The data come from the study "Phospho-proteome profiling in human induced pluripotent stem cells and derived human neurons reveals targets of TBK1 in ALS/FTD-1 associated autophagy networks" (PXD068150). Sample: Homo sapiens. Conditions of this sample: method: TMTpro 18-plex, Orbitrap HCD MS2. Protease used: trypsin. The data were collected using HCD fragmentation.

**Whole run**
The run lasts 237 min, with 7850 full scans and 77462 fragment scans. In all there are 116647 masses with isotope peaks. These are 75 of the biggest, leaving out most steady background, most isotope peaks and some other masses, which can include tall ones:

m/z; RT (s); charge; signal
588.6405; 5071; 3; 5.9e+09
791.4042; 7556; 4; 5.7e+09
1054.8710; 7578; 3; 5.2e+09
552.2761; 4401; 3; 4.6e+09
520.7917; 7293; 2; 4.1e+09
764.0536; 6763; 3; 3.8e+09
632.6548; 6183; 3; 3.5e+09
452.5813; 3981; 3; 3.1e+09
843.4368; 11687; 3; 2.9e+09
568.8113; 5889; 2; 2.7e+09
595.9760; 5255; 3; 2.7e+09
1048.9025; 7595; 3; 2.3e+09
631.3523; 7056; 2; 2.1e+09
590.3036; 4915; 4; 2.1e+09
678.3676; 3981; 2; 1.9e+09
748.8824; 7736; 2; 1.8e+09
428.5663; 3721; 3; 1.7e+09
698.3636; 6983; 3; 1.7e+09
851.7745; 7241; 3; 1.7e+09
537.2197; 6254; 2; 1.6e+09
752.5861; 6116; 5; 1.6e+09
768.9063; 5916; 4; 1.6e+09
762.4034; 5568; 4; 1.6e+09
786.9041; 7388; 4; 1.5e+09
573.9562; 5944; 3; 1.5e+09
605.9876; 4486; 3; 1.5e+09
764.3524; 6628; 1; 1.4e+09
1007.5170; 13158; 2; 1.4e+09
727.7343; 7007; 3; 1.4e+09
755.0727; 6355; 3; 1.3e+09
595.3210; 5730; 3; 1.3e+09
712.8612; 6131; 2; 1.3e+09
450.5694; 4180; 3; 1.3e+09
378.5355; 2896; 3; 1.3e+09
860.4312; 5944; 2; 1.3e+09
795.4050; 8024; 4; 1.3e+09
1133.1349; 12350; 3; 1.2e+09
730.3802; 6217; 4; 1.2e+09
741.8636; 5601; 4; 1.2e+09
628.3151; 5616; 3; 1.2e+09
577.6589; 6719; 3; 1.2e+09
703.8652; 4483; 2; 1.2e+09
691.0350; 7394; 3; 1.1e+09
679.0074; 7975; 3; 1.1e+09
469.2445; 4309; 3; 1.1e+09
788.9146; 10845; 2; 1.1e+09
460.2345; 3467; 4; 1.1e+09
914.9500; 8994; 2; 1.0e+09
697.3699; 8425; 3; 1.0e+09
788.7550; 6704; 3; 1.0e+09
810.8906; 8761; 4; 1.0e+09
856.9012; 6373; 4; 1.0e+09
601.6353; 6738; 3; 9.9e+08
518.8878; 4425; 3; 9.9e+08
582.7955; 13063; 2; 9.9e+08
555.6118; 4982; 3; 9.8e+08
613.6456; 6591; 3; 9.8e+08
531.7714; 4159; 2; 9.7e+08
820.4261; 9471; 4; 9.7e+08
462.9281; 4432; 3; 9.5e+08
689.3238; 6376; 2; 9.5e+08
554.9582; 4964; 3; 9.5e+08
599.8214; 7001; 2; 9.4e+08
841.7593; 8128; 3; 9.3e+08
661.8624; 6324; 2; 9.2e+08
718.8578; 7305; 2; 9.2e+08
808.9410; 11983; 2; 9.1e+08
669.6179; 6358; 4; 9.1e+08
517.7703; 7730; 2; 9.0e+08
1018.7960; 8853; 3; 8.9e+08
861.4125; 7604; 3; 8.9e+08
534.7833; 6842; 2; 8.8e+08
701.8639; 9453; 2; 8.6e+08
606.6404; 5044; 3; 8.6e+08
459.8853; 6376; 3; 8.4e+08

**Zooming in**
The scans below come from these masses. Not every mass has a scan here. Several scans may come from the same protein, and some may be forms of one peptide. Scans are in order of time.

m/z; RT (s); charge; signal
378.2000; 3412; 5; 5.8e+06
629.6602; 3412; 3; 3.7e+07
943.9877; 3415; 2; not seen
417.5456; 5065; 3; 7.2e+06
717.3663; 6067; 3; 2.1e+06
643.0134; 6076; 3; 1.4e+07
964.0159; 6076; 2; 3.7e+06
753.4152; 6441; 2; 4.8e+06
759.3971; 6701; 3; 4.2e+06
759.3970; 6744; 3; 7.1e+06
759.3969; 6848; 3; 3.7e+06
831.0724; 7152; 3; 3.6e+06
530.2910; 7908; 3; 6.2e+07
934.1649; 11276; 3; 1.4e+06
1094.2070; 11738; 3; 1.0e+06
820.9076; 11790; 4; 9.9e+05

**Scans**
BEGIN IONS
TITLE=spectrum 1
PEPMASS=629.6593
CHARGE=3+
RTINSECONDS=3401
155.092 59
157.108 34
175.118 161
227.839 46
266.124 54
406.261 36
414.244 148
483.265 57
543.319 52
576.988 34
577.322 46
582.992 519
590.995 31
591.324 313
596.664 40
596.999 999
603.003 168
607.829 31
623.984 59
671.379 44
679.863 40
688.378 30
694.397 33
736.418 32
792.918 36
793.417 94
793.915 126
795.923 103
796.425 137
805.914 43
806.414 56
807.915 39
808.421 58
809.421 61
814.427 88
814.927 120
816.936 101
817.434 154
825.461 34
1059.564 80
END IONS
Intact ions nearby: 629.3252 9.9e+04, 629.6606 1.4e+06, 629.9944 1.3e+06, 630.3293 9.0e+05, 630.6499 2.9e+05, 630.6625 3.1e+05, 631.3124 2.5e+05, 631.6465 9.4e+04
Plausible peptides:
1. [+304.2071]-THQPERPRS[+79.9663]PAAR (firm)
Protein: Zinc finger protein 219 (ZNF219, Q9P2Y4)
Peak annotations: 175.118 is y1 +R | 414.244 is y4 +PAA | 406.261 is b1 +[+304.2071]-T | 543.319 is b2 +H | 671.379 is b3 +Q | 157.108 is y1-H2O | 483.265 is y5-H3PO4 | 736.418 is y7-H3PO4 | 688.378 is b9-H3PO4^2 | 596.999 is parent-H3PO4^3 | 623.984 is parent-NH3^3

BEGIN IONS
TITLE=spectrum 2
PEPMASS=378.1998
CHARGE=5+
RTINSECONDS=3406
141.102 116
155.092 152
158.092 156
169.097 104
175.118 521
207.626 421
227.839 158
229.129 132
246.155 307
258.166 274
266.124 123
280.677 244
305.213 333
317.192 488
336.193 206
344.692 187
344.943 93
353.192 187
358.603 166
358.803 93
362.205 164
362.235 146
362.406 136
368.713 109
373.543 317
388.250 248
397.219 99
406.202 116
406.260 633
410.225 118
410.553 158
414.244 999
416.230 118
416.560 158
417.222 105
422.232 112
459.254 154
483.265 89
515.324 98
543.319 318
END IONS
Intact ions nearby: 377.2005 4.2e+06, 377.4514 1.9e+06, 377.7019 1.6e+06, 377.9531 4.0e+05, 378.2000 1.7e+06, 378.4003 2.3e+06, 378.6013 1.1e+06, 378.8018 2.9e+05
Same neutral mass as scan 1, at another charge and at about the same time. Recurring here: scan 1's b1, b2, y1 and y4.
Plausible peptides:
1. [+304.2071]-THQPERPRS[+79.9663]PAAR (firm)
Protein: Zinc finger protein 219 (ZNF219, Q9P2Y4)
Peak annotations: 175.118 is y1 +R | 246.155 is y2 +A | 317.192 is y3 +A | 414.244 is y4 +P | 207.626 is y4^2 | 406.202 is y10^3 | 406.260 is b1 +[+304.2071]-T | 543.319 is b2 +H | 336.193 is b3^2 +Q | 158.092 is y1-NH3 | 229.129 is y2-NH3 | 397.219 is y4-NH3 | 483.265 is y5-H3PO4 | 368.713 is y7-H3PO4^2 | 515.324 is a2 | 358.603 is parent-H3PO4^5 | 141.102 is int. PA-CO | 169.097 is int. PA | 266.124 is int. HQ | 305.213 is intact tag | 358.803 is parent-H3PO4^5 isotope

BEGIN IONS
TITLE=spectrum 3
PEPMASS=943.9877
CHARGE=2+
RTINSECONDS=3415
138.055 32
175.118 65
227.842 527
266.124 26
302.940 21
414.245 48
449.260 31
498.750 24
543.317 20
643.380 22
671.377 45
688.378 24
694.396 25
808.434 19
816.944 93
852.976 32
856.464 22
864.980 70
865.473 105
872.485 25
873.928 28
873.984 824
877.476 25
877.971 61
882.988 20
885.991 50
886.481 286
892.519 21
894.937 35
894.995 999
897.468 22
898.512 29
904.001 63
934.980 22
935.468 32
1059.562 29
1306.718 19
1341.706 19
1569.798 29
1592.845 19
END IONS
Same neutral mass as scan 2, in a different charge state and at about the same time. Shared peaks include that scan's b2, y1 and y4.
Plausible peptides:
1. [+304.2071]-THQPERPRS[+79.9663]PAAR (firm)
Protein: Zinc finger protein 219 (ZNF219, Q9P2Y4)
Peak annotations: 175.118 is y1 +R | 414.245 is y4 +PAA | 543.317 is b2 +[+304.2071]-TH | 671.377 is b3 +Q | 897.468 is b5 +PE | 1306.718 is b8 +RPR | 892.519 is y8-H3PO4 | 688.378 is b9-H3PO4^2 | 643.380 is a3 | 894.995 is parent-H3PO4^2 | 934.980 is parent-H2O^2 | 935.468 is parent-NH3^2

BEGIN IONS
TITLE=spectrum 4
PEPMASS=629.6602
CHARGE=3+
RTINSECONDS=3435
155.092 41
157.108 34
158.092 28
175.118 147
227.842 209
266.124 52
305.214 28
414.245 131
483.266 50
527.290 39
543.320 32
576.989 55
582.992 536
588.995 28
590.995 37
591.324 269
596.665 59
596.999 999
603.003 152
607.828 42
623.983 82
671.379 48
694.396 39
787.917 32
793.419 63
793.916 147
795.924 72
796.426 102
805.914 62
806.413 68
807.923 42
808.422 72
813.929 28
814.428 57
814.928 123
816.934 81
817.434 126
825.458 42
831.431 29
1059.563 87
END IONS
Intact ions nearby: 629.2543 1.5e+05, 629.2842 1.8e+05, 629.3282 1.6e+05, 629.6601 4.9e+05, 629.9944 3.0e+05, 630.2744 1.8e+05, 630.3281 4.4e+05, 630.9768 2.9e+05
The same neutral mass as scan 3, at another charge and at about the same time. Shared peaks include scan 3's b2, b3, y1 and y4.
Plausible peptides:
1. [+304.2071]-THQPERPRS[+79.9663]PAAR (firm)
Protein: Zinc finger protein 219 (ZNF219, Q9P2Y4)
Peak annotations: 175.118 is y1 +R | 414.245 is y4 +PAA | 543.320 is b2 +[+304.2071]-TH | 671.379 is b3 +Q | 527.290 is b6^2 +PER | 157.108 is y1-H2O | 158.092 is y1-NH3 | 483.266 is y5-H3PO4 | 596.999 is parent-H3PO4^3 | 623.983 is parent-NH3^3 | 305.214 is intact tag

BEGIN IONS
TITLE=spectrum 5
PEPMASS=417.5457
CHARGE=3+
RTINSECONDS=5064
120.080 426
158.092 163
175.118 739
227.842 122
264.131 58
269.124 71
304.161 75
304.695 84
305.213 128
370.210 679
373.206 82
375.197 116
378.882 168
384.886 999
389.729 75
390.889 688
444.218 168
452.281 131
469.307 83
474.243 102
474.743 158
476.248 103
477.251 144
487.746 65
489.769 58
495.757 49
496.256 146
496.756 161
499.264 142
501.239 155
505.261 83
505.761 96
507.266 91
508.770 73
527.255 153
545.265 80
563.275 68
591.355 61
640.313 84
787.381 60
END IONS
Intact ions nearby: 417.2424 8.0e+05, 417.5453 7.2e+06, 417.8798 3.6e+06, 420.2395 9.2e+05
Plausible peptides:
1. [+304.2071]-FRTS[+79.9663]AER (fair)
2. [+304.2071]-FRT[+79.9663]SAER (speculative)
Protein: Zinc finger protein 219 (ZNF219, Q9P2Y4)
Peak annotations (best match): 175.118 is y1 +R | 304.161 is y2 +E | 375.197 is y3 +A | 452.281 is b1 +[+304.2071]-F | 304.695 is b2^2 +R | 158.092 is y1-NH3 | 444.218 is y4-H3PO4 | 545.265 is y5-H3PO4 | 591.355 is b2-NH3 | 389.729 is b4-H3PO4^2 | 489.769 is b6-H3PO4^2 | 384.886 is parent-H3PO4^3 | 120.080 is imm(F) | 305.213 is intact tag

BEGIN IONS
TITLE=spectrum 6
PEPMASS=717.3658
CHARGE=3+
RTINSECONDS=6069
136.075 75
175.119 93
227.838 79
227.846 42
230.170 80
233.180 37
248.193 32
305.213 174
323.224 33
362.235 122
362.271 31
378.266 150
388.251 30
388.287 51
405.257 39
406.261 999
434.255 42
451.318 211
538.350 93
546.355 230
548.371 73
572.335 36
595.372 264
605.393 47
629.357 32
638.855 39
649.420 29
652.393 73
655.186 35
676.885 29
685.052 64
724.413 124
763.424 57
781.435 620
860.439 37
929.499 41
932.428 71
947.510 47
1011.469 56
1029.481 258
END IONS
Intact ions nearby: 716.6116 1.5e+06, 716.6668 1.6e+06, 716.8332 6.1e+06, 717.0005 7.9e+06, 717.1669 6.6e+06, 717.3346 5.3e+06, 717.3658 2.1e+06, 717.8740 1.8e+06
Plausible peptides:
1. [+304.2071]-EQGTGNSYTDTSGPK[+304.2071] (good)
Protein: AF4/FMR2 family member 4 (AFF4, Q9UHB7)
Peak annotations: 451.318 is y1 +K[+304.2071] | 548.371 is y2 +P | 605.393 is y3 +G | 434.255 is b1 +[+304.2071]-E | 406.261 is a1 | 136.075 is imm(Y) | 305.213 is intact tag

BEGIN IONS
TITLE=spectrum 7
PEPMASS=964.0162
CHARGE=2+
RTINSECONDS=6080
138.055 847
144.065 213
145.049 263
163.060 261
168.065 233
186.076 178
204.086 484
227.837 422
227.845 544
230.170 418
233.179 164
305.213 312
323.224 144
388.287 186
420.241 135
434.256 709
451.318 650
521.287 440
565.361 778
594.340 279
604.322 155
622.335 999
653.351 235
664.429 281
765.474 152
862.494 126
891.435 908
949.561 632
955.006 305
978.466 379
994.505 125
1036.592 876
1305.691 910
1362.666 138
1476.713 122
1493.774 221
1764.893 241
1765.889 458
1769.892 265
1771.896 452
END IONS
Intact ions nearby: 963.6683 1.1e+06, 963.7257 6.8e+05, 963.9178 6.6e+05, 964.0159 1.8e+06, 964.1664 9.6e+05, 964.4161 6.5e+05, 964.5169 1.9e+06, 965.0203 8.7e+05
Plausible peptides:
1. [+304.2071]-ESTPGDSPSTVNK[+304.2071] (firm)
Protein: Ubiquitin-associated protein 2 (UBAP2, Q5T6F2)
Peak annotations: 451.318 is y1 +K[+304.2071] | 565.361 is y2 +N | 664.429 is y3 +V | 765.474 is y4 +T | 949.561 is y6 +PS | 1036.592 is y7 +S | 1305.691 is y10 +PGD | 653.351 is y10^2 | 1493.774 is y12 +ST | 434.256 is b1 +[+304.2071]-E | 521.287 is b2 +S | 622.335 is b3 +T | 891.435 is b6 +PGD | 978.466 is b7 +S | 1362.666 is b11 | 1476.713 is b12 +N | 604.322 is b3-H2O | 594.340 is a3 | 955.006 is parent-H2O^2 | 305.213 is intact tag

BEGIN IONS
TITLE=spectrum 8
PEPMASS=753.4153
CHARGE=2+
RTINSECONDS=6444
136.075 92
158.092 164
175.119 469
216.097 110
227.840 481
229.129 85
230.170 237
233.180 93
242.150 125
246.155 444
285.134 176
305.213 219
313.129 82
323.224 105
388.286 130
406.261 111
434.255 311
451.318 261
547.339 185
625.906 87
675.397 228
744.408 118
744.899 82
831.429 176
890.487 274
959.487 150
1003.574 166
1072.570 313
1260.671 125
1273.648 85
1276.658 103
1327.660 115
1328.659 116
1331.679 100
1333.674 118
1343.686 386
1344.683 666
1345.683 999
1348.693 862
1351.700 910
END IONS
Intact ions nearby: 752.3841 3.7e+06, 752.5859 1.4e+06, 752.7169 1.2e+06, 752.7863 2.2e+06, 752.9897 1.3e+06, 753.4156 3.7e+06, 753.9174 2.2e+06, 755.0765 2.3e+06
Plausible peptides:
1. [+304.2071]-ELQSQIQEAR (firm)
Protein: Dolichol-phosphate mannosyltransferase subunit 3 (DPM3, Q9P2X0)
Peak annotations: 175.119 is y1 +R | 246.155 is y2 +A | 831.429 is y7 | 959.487 is y8 +Q | 1072.570 is y9 +L | 434.255 is b1 +[+304.2071]-E | 547.339 is b2 +L | 675.397 is b3 +Q | 890.487 is b5 +SQ | 1003.574 is b6 +I | 1260.671 is b8 +QE | 158.092 is y1-NH3 | 229.129 is y2-NH3 | 406.261 is a1 | 744.899 is parent-NH3^2 | 305.213 is intact tag

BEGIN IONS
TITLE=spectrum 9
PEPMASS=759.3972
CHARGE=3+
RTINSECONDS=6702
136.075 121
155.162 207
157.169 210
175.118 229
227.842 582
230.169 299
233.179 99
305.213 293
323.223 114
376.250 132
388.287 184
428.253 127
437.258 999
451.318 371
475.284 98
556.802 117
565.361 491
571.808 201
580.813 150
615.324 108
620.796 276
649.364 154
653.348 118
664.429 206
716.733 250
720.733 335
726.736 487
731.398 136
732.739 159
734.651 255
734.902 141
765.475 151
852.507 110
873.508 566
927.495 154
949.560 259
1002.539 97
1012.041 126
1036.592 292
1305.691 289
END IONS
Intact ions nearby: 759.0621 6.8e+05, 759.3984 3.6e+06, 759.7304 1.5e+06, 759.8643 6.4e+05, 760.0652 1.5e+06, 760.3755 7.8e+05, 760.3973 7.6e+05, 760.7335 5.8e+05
Compared with scan 7, this peptide measures about 349.15 Da heavier. Recurring here: that scan's y1, y2, y3, y4, y6, y7, y10 and y10^2.
Plausible peptides:
1. [+304.2071]-LREST[+79.9663]PGDSPSTVNK[+304.2071] (good)
2. [+304.2071]-LRES[+79.9663]TPGDSPSTVNK[+304.2071] (speculative)
Protein: Ubiquitin-associated protein 2 (UBAP2, Q5T6F2)
Peak annotations (best match): 451.318 is y1 +K[+304.2071] | 565.361 is y2 +N | 664.429 is y3 +V | 765.475 is y4 +T | 852.507 is y5 +S | 949.560 is y6 +P | 475.284 is y6^2 | 1036.592 is y7 +S | 1305.691 is y10 +PGD | 653.348 is y10^2 | 620.796 is b8^2 | 873.508 is b5-H3PO4 | 437.258 is b5-H3PO4^2 | 571.808 is b8-H3PO4^2 | 615.324 is b9-H3PO4^2 | 726.736 is parent-H3PO4^3 | 305.213 is intact tag

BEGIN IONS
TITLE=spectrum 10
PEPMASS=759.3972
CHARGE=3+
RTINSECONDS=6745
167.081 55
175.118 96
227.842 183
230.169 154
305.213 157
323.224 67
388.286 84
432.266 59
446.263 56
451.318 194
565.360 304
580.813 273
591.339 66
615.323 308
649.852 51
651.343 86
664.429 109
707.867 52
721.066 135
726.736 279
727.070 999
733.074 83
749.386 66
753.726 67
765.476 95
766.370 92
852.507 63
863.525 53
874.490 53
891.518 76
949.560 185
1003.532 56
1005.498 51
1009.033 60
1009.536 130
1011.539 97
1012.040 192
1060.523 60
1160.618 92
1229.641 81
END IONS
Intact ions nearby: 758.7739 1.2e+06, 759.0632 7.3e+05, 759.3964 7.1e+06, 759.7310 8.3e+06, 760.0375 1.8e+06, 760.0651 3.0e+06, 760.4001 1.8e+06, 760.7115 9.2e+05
Same precursor as scan 9. A modification may sit on another residue here, which would move the fragments between the two sites. Shared peaks include scan 9's y1, y2, y3, y4, y5 and y6.
Plausible peptides:
1. [+304.2071]-LRESTPGDS[+79.9663]PSTVNK[+304.2071] (firm)
Protein: Ubiquitin-associated protein 2 (UBAP2, Q5T6F2)
Peak annotations: 451.318 is y1 +K[+304.2071] | 565.360 is y2 +N | 664.429 is y3 +V | 765.476 is y4 +T | 852.507 is y5 +S | 949.560 is y6 +P | 891.518 is b5 | 446.263 is b5^2 | 1160.618 is b8 +PGD | 580.813 is b8^2 | 874.490 is b5-NH3 | 1229.641 is b9-H3PO4 | 615.323 is b9-H3PO4^2 | 863.525 is a5 | 726.736 is parent-H3PO4^3 | 753.726 is parent-NH3^3 | 305.213 is intact tag

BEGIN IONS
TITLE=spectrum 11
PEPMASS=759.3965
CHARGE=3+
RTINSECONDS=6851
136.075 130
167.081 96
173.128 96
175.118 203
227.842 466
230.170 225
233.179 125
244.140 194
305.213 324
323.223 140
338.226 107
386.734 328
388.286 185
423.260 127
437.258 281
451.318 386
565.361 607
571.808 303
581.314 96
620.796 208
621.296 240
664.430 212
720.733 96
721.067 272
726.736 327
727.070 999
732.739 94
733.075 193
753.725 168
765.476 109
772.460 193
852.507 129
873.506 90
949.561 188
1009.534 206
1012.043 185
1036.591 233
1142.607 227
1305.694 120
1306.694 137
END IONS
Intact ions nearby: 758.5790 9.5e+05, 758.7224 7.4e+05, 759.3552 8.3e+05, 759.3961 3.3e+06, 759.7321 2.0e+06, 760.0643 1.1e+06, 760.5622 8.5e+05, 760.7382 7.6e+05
The same precursor as scan 9, but 2 min later. A modification may sit on another residue here, which would move the fragments between the two sites. Recurring here: that scan's y1, y2, y3, y4, y5, y6, y7 and y10.
Plausible peptides:
1. [+304.2071]-LRES[+79.9663]TPGDSPSTVNK[+304.2071] (good)
2. [+304.2071]-LREST[+79.9663]PGDSPSTVNK[+304.2071] (speculative)
Protein: Ubiquitin-associated protein 2 (UBAP2, Q5T6F2)
Peak annotations (best match): 451.318 is y1 +K[+304.2071] | 565.361 is y2 +N | 664.430 is y3 +V | 765.476 is y4 +T | 852.507 is y5 +S | 949.561 is y6 +P | 1036.591 is y7 +S | 1305.694 is y10 +PGD | 620.796 is b8^2 | 772.460 is b4-H3PO4 | 386.734 is b4-H3PO4^2 | 873.506 is b5-H3PO4 | 437.258 is b5-H3PO4^2 | 1142.607 is b8-H3PO4 | 571.808 is b8-H3PO4^2 | 726.736 is parent-H3PO4^3 | 753.725 is parent-NH3^3 | 305.213 is intact tag | 621.296 is b8^2 isotope | 1306.694 is y10 isotope

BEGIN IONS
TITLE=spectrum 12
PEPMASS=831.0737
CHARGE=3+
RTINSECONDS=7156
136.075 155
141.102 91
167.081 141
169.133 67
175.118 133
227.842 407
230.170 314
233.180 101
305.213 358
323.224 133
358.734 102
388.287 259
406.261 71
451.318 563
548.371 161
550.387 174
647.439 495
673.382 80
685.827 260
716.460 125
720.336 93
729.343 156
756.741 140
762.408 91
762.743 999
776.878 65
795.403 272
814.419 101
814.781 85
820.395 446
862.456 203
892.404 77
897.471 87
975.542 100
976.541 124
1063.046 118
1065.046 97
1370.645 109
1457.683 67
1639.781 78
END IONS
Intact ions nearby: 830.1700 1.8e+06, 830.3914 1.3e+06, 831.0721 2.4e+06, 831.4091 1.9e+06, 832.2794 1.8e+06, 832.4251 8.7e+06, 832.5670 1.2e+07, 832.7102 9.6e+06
Plausible peptides:
1. [+304.2071]-TLFQAC[+57.0215]TDEEAAVVQSC[+57.0215]TR via the M+1 peak (tentative)
Protein: Dynein axonemal assembly factor 5 (DNAAF5, Q86Y56), if the peptide is right
Peak annotations: 175.118 is y1 +R | 406.261 is b1 +[+304.2071]-T | 1370.645 is b9 | 305.213 is intact tag

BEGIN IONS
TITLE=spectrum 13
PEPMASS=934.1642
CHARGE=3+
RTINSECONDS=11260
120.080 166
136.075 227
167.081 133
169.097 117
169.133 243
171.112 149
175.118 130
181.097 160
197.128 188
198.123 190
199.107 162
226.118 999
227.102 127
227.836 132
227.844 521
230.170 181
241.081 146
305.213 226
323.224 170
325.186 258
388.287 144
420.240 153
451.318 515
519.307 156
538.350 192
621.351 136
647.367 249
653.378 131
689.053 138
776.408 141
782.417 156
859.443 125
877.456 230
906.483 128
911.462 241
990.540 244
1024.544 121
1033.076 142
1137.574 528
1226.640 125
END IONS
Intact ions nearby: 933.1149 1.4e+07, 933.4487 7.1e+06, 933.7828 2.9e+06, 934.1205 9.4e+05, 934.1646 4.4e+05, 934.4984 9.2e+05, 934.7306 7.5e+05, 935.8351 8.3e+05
Plausible peptides:
1. [+304.2071]-DVQETLM[+15.9949]PQVLTTLEEDSK[+304.2071] (firm)
Protein: Dynein axonemal assembly factor 5 (DNAAF5, Q86Y56)
Peak annotations: 451.318 is y1 +K[+304.2071] | 538.350 is y2 +S | 653.378 is y3 +D | 782.417 is y4 +E | 911.462 is y5 +E | 1024.544 is y6 +L | 1226.640 is y8 +TT | 420.240 is b1 +[+304.2071]-D | 519.307 is b2 +V | 647.367 is b3 +Q | 776.408 is b4 +E | 877.456 is b5 +T | 990.540 is b6 +L | 1137.574 is b7 +M[+15.9949] | 859.443 is b5-H2O | 325.186 is int. PQV | 305.213 is intact tag

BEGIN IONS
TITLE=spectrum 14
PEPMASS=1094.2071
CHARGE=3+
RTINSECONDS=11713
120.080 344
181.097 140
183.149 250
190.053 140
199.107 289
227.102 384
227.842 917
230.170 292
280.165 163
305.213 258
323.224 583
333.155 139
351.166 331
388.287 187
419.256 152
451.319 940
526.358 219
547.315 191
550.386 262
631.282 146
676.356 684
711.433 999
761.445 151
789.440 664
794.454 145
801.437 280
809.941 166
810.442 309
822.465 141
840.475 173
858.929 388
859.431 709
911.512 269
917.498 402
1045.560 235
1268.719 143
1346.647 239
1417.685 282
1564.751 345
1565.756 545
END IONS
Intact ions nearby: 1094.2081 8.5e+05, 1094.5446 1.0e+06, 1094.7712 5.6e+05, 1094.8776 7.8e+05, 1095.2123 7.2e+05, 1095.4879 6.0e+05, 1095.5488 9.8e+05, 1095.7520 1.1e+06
Plausible peptides:
1. [+304.2071]-NQEIQQGEDAFPPSS[+79.9663]PLFAEPYK[+304.2071] (fair)
2. [+304.2071]-NQEIQQGEDAFPPS[+79.9663]SPLFAEPYK[+304.2071] (speculative)
Protein: AF4/FMR2 family member 4 (AFF4, Q9UHB7)
Peak annotations (best match): 451.319 is y1 +K[+304.2071] | 711.433 is y3 +PY | 840.475 is y4 +E | 911.512 is y5 +A | 1268.719 is y8 +PLF | 858.929 is y12^2 | 419.256 is b1 +[+304.2071]-N | 547.315 is b2 +Q | 676.356 is b3 +E | 789.440 is b4 +I | 917.498 is b5 +Q | 1045.560 is b6 +Q | 1346.647 is b9 +GED | 1417.685 is b10 +A | 1564.751 is b11 +F | 822.465 is y4-H2O | 809.941 is y12-H3PO4^2 | 761.445 is a4 | 199.107 is int. EP-CO | 227.102 is int. EP | 120.080 is imm(F) | 305.213 is intact tag | 810.442 is y12-H3PO4^2 isotope | 859.431 is y12^2 isotope | 1565.756 is b11 isotope

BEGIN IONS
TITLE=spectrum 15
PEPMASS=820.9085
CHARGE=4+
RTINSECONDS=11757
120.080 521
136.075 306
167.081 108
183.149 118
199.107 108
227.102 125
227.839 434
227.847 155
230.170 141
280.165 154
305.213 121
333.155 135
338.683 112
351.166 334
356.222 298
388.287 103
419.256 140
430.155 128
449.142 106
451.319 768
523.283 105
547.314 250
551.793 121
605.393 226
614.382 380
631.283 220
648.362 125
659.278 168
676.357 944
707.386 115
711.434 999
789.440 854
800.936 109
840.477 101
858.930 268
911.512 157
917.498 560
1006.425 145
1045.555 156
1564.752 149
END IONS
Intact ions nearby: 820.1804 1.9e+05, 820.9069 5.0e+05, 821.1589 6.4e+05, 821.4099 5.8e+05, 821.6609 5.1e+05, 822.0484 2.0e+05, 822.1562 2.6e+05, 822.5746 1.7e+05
Plausible peptides:
1. [+304.2071]-NQEIQQGEDAFPPSS[+79.9663]PLFAEPYK[+304.2071] (fair)
2. [+304.2071]-NQEIQQGEDAFPPS[+79.9663]SPLFAEPYK[+304.2071] (speculative)
Protein: AF4/FMR2 family member 4 (AFF4, Q9UHB7)
Peak annotations (best match): 451.319 is y1 +K[+304.2071] | 614.382 is y2 +Y | 711.434 is y3 +P | 356.222 is y3^2 | 840.477 is y4 +E | 911.512 is y5 +A | 858.930 is y12^2 | 419.256 is b1 +[+304.2071]-N | 547.314 is b2 +Q | 676.357 is b3 +E | 789.440 is b4 +I | 917.498 is b5 +Q | 1045.555 is b6 +Q | 1564.752 is b11 | 648.362 is a3 | 199.107 is int. EP-CO | 227.102 is int. EP | 430.155 is int. QGED | 449.142 is int. PPSS[+79.9663] | 659.278 is int. PPSS[+79.9663]PL | 120.080 is imm(F) | 136.075 is imm(Y) | 305.213 is intact tag

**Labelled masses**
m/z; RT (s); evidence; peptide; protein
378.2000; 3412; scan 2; [+304.2071]-THQPERPRS[+79.9663]PAAR; ZNF219
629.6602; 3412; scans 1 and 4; [+304.2071]-THQPERPRS[+79.9663]PAAR; ZNF219
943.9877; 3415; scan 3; [+304.2071]-THQPERPRS[+79.9663]PAAR; ZNF219
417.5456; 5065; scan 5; [+304.2071]-FRTS[+79.9663]AER (site uncertain); ZNF219
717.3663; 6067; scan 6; [+304.2071]-EQGTGNSYTDTSGPK[+304.2071]; AFF4
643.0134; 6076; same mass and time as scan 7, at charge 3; [+304.2071]-ESTPGDSPSTVNK[+304.2071]; UBAP2
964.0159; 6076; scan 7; [+304.2071]-ESTPGDSPSTVNK[+304.2071]; UBAP2
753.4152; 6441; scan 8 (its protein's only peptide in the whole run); [+304.2071]-ELQSQIQEAR; DPM3 (rests on one peptide)
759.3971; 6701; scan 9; [+304.2071]-LREST[+79.9663]PGDSPSTVNK[+304.2071] (site uncertain); UBAP2
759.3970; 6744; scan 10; [+304.2071]-LRESTPGDS[+79.9663]PSTVNK[+304.2071]; UBAP2
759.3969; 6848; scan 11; [+304.2071]-LRES[+79.9663]TPGDSPSTVNK[+304.2071] (site uncertain); UBAP2
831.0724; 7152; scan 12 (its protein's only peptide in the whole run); [+304.2071]-TLFQAC[+57.0215]TDEEAAVVQSC[+57.0215]TR via the M+1 peak (only a guess); DNAAF5, if the peptide is right (rests on one peptide)
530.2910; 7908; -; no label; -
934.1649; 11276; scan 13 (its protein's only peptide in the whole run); [+304.2071]-DVQETLM[+15.9949]PQVLTTLEEDSK[+304.2071]; DNAAF5 (rests on one peptide)
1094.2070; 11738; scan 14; [+304.2071]-NQEIQQGEDAFPPSS[+79.9663]PLFAEPYK[+304.2071] (site uncertain); AFF4
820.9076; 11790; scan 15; [+304.2071]-NQEIQQGEDAFPPSS[+79.9663]PLFAEPYK[+304.2071] (site uncertain); AFF4

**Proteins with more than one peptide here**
- Scans 1, 2, 3, 4 and 5: 2 peptides of Zinc finger protein 219 (ZNF219, Q9P2Y4). These scans cover residues 106-118 and 172-178 of its 722 residues.
- Scans 6, 14 and 15: 2 peptides of AF4/FMR2 family member 4 (AFF4, Q9UHB7). These scans cover residues 18-40 and 508-522 of its 1163 residues.
- Scans 7, 9, 10 and 11: 2 peptides of Ubiquitin-associated protein 2 (UBAP2, Q5T6F2). These scans cover residues 465-479 of its 1119 residues.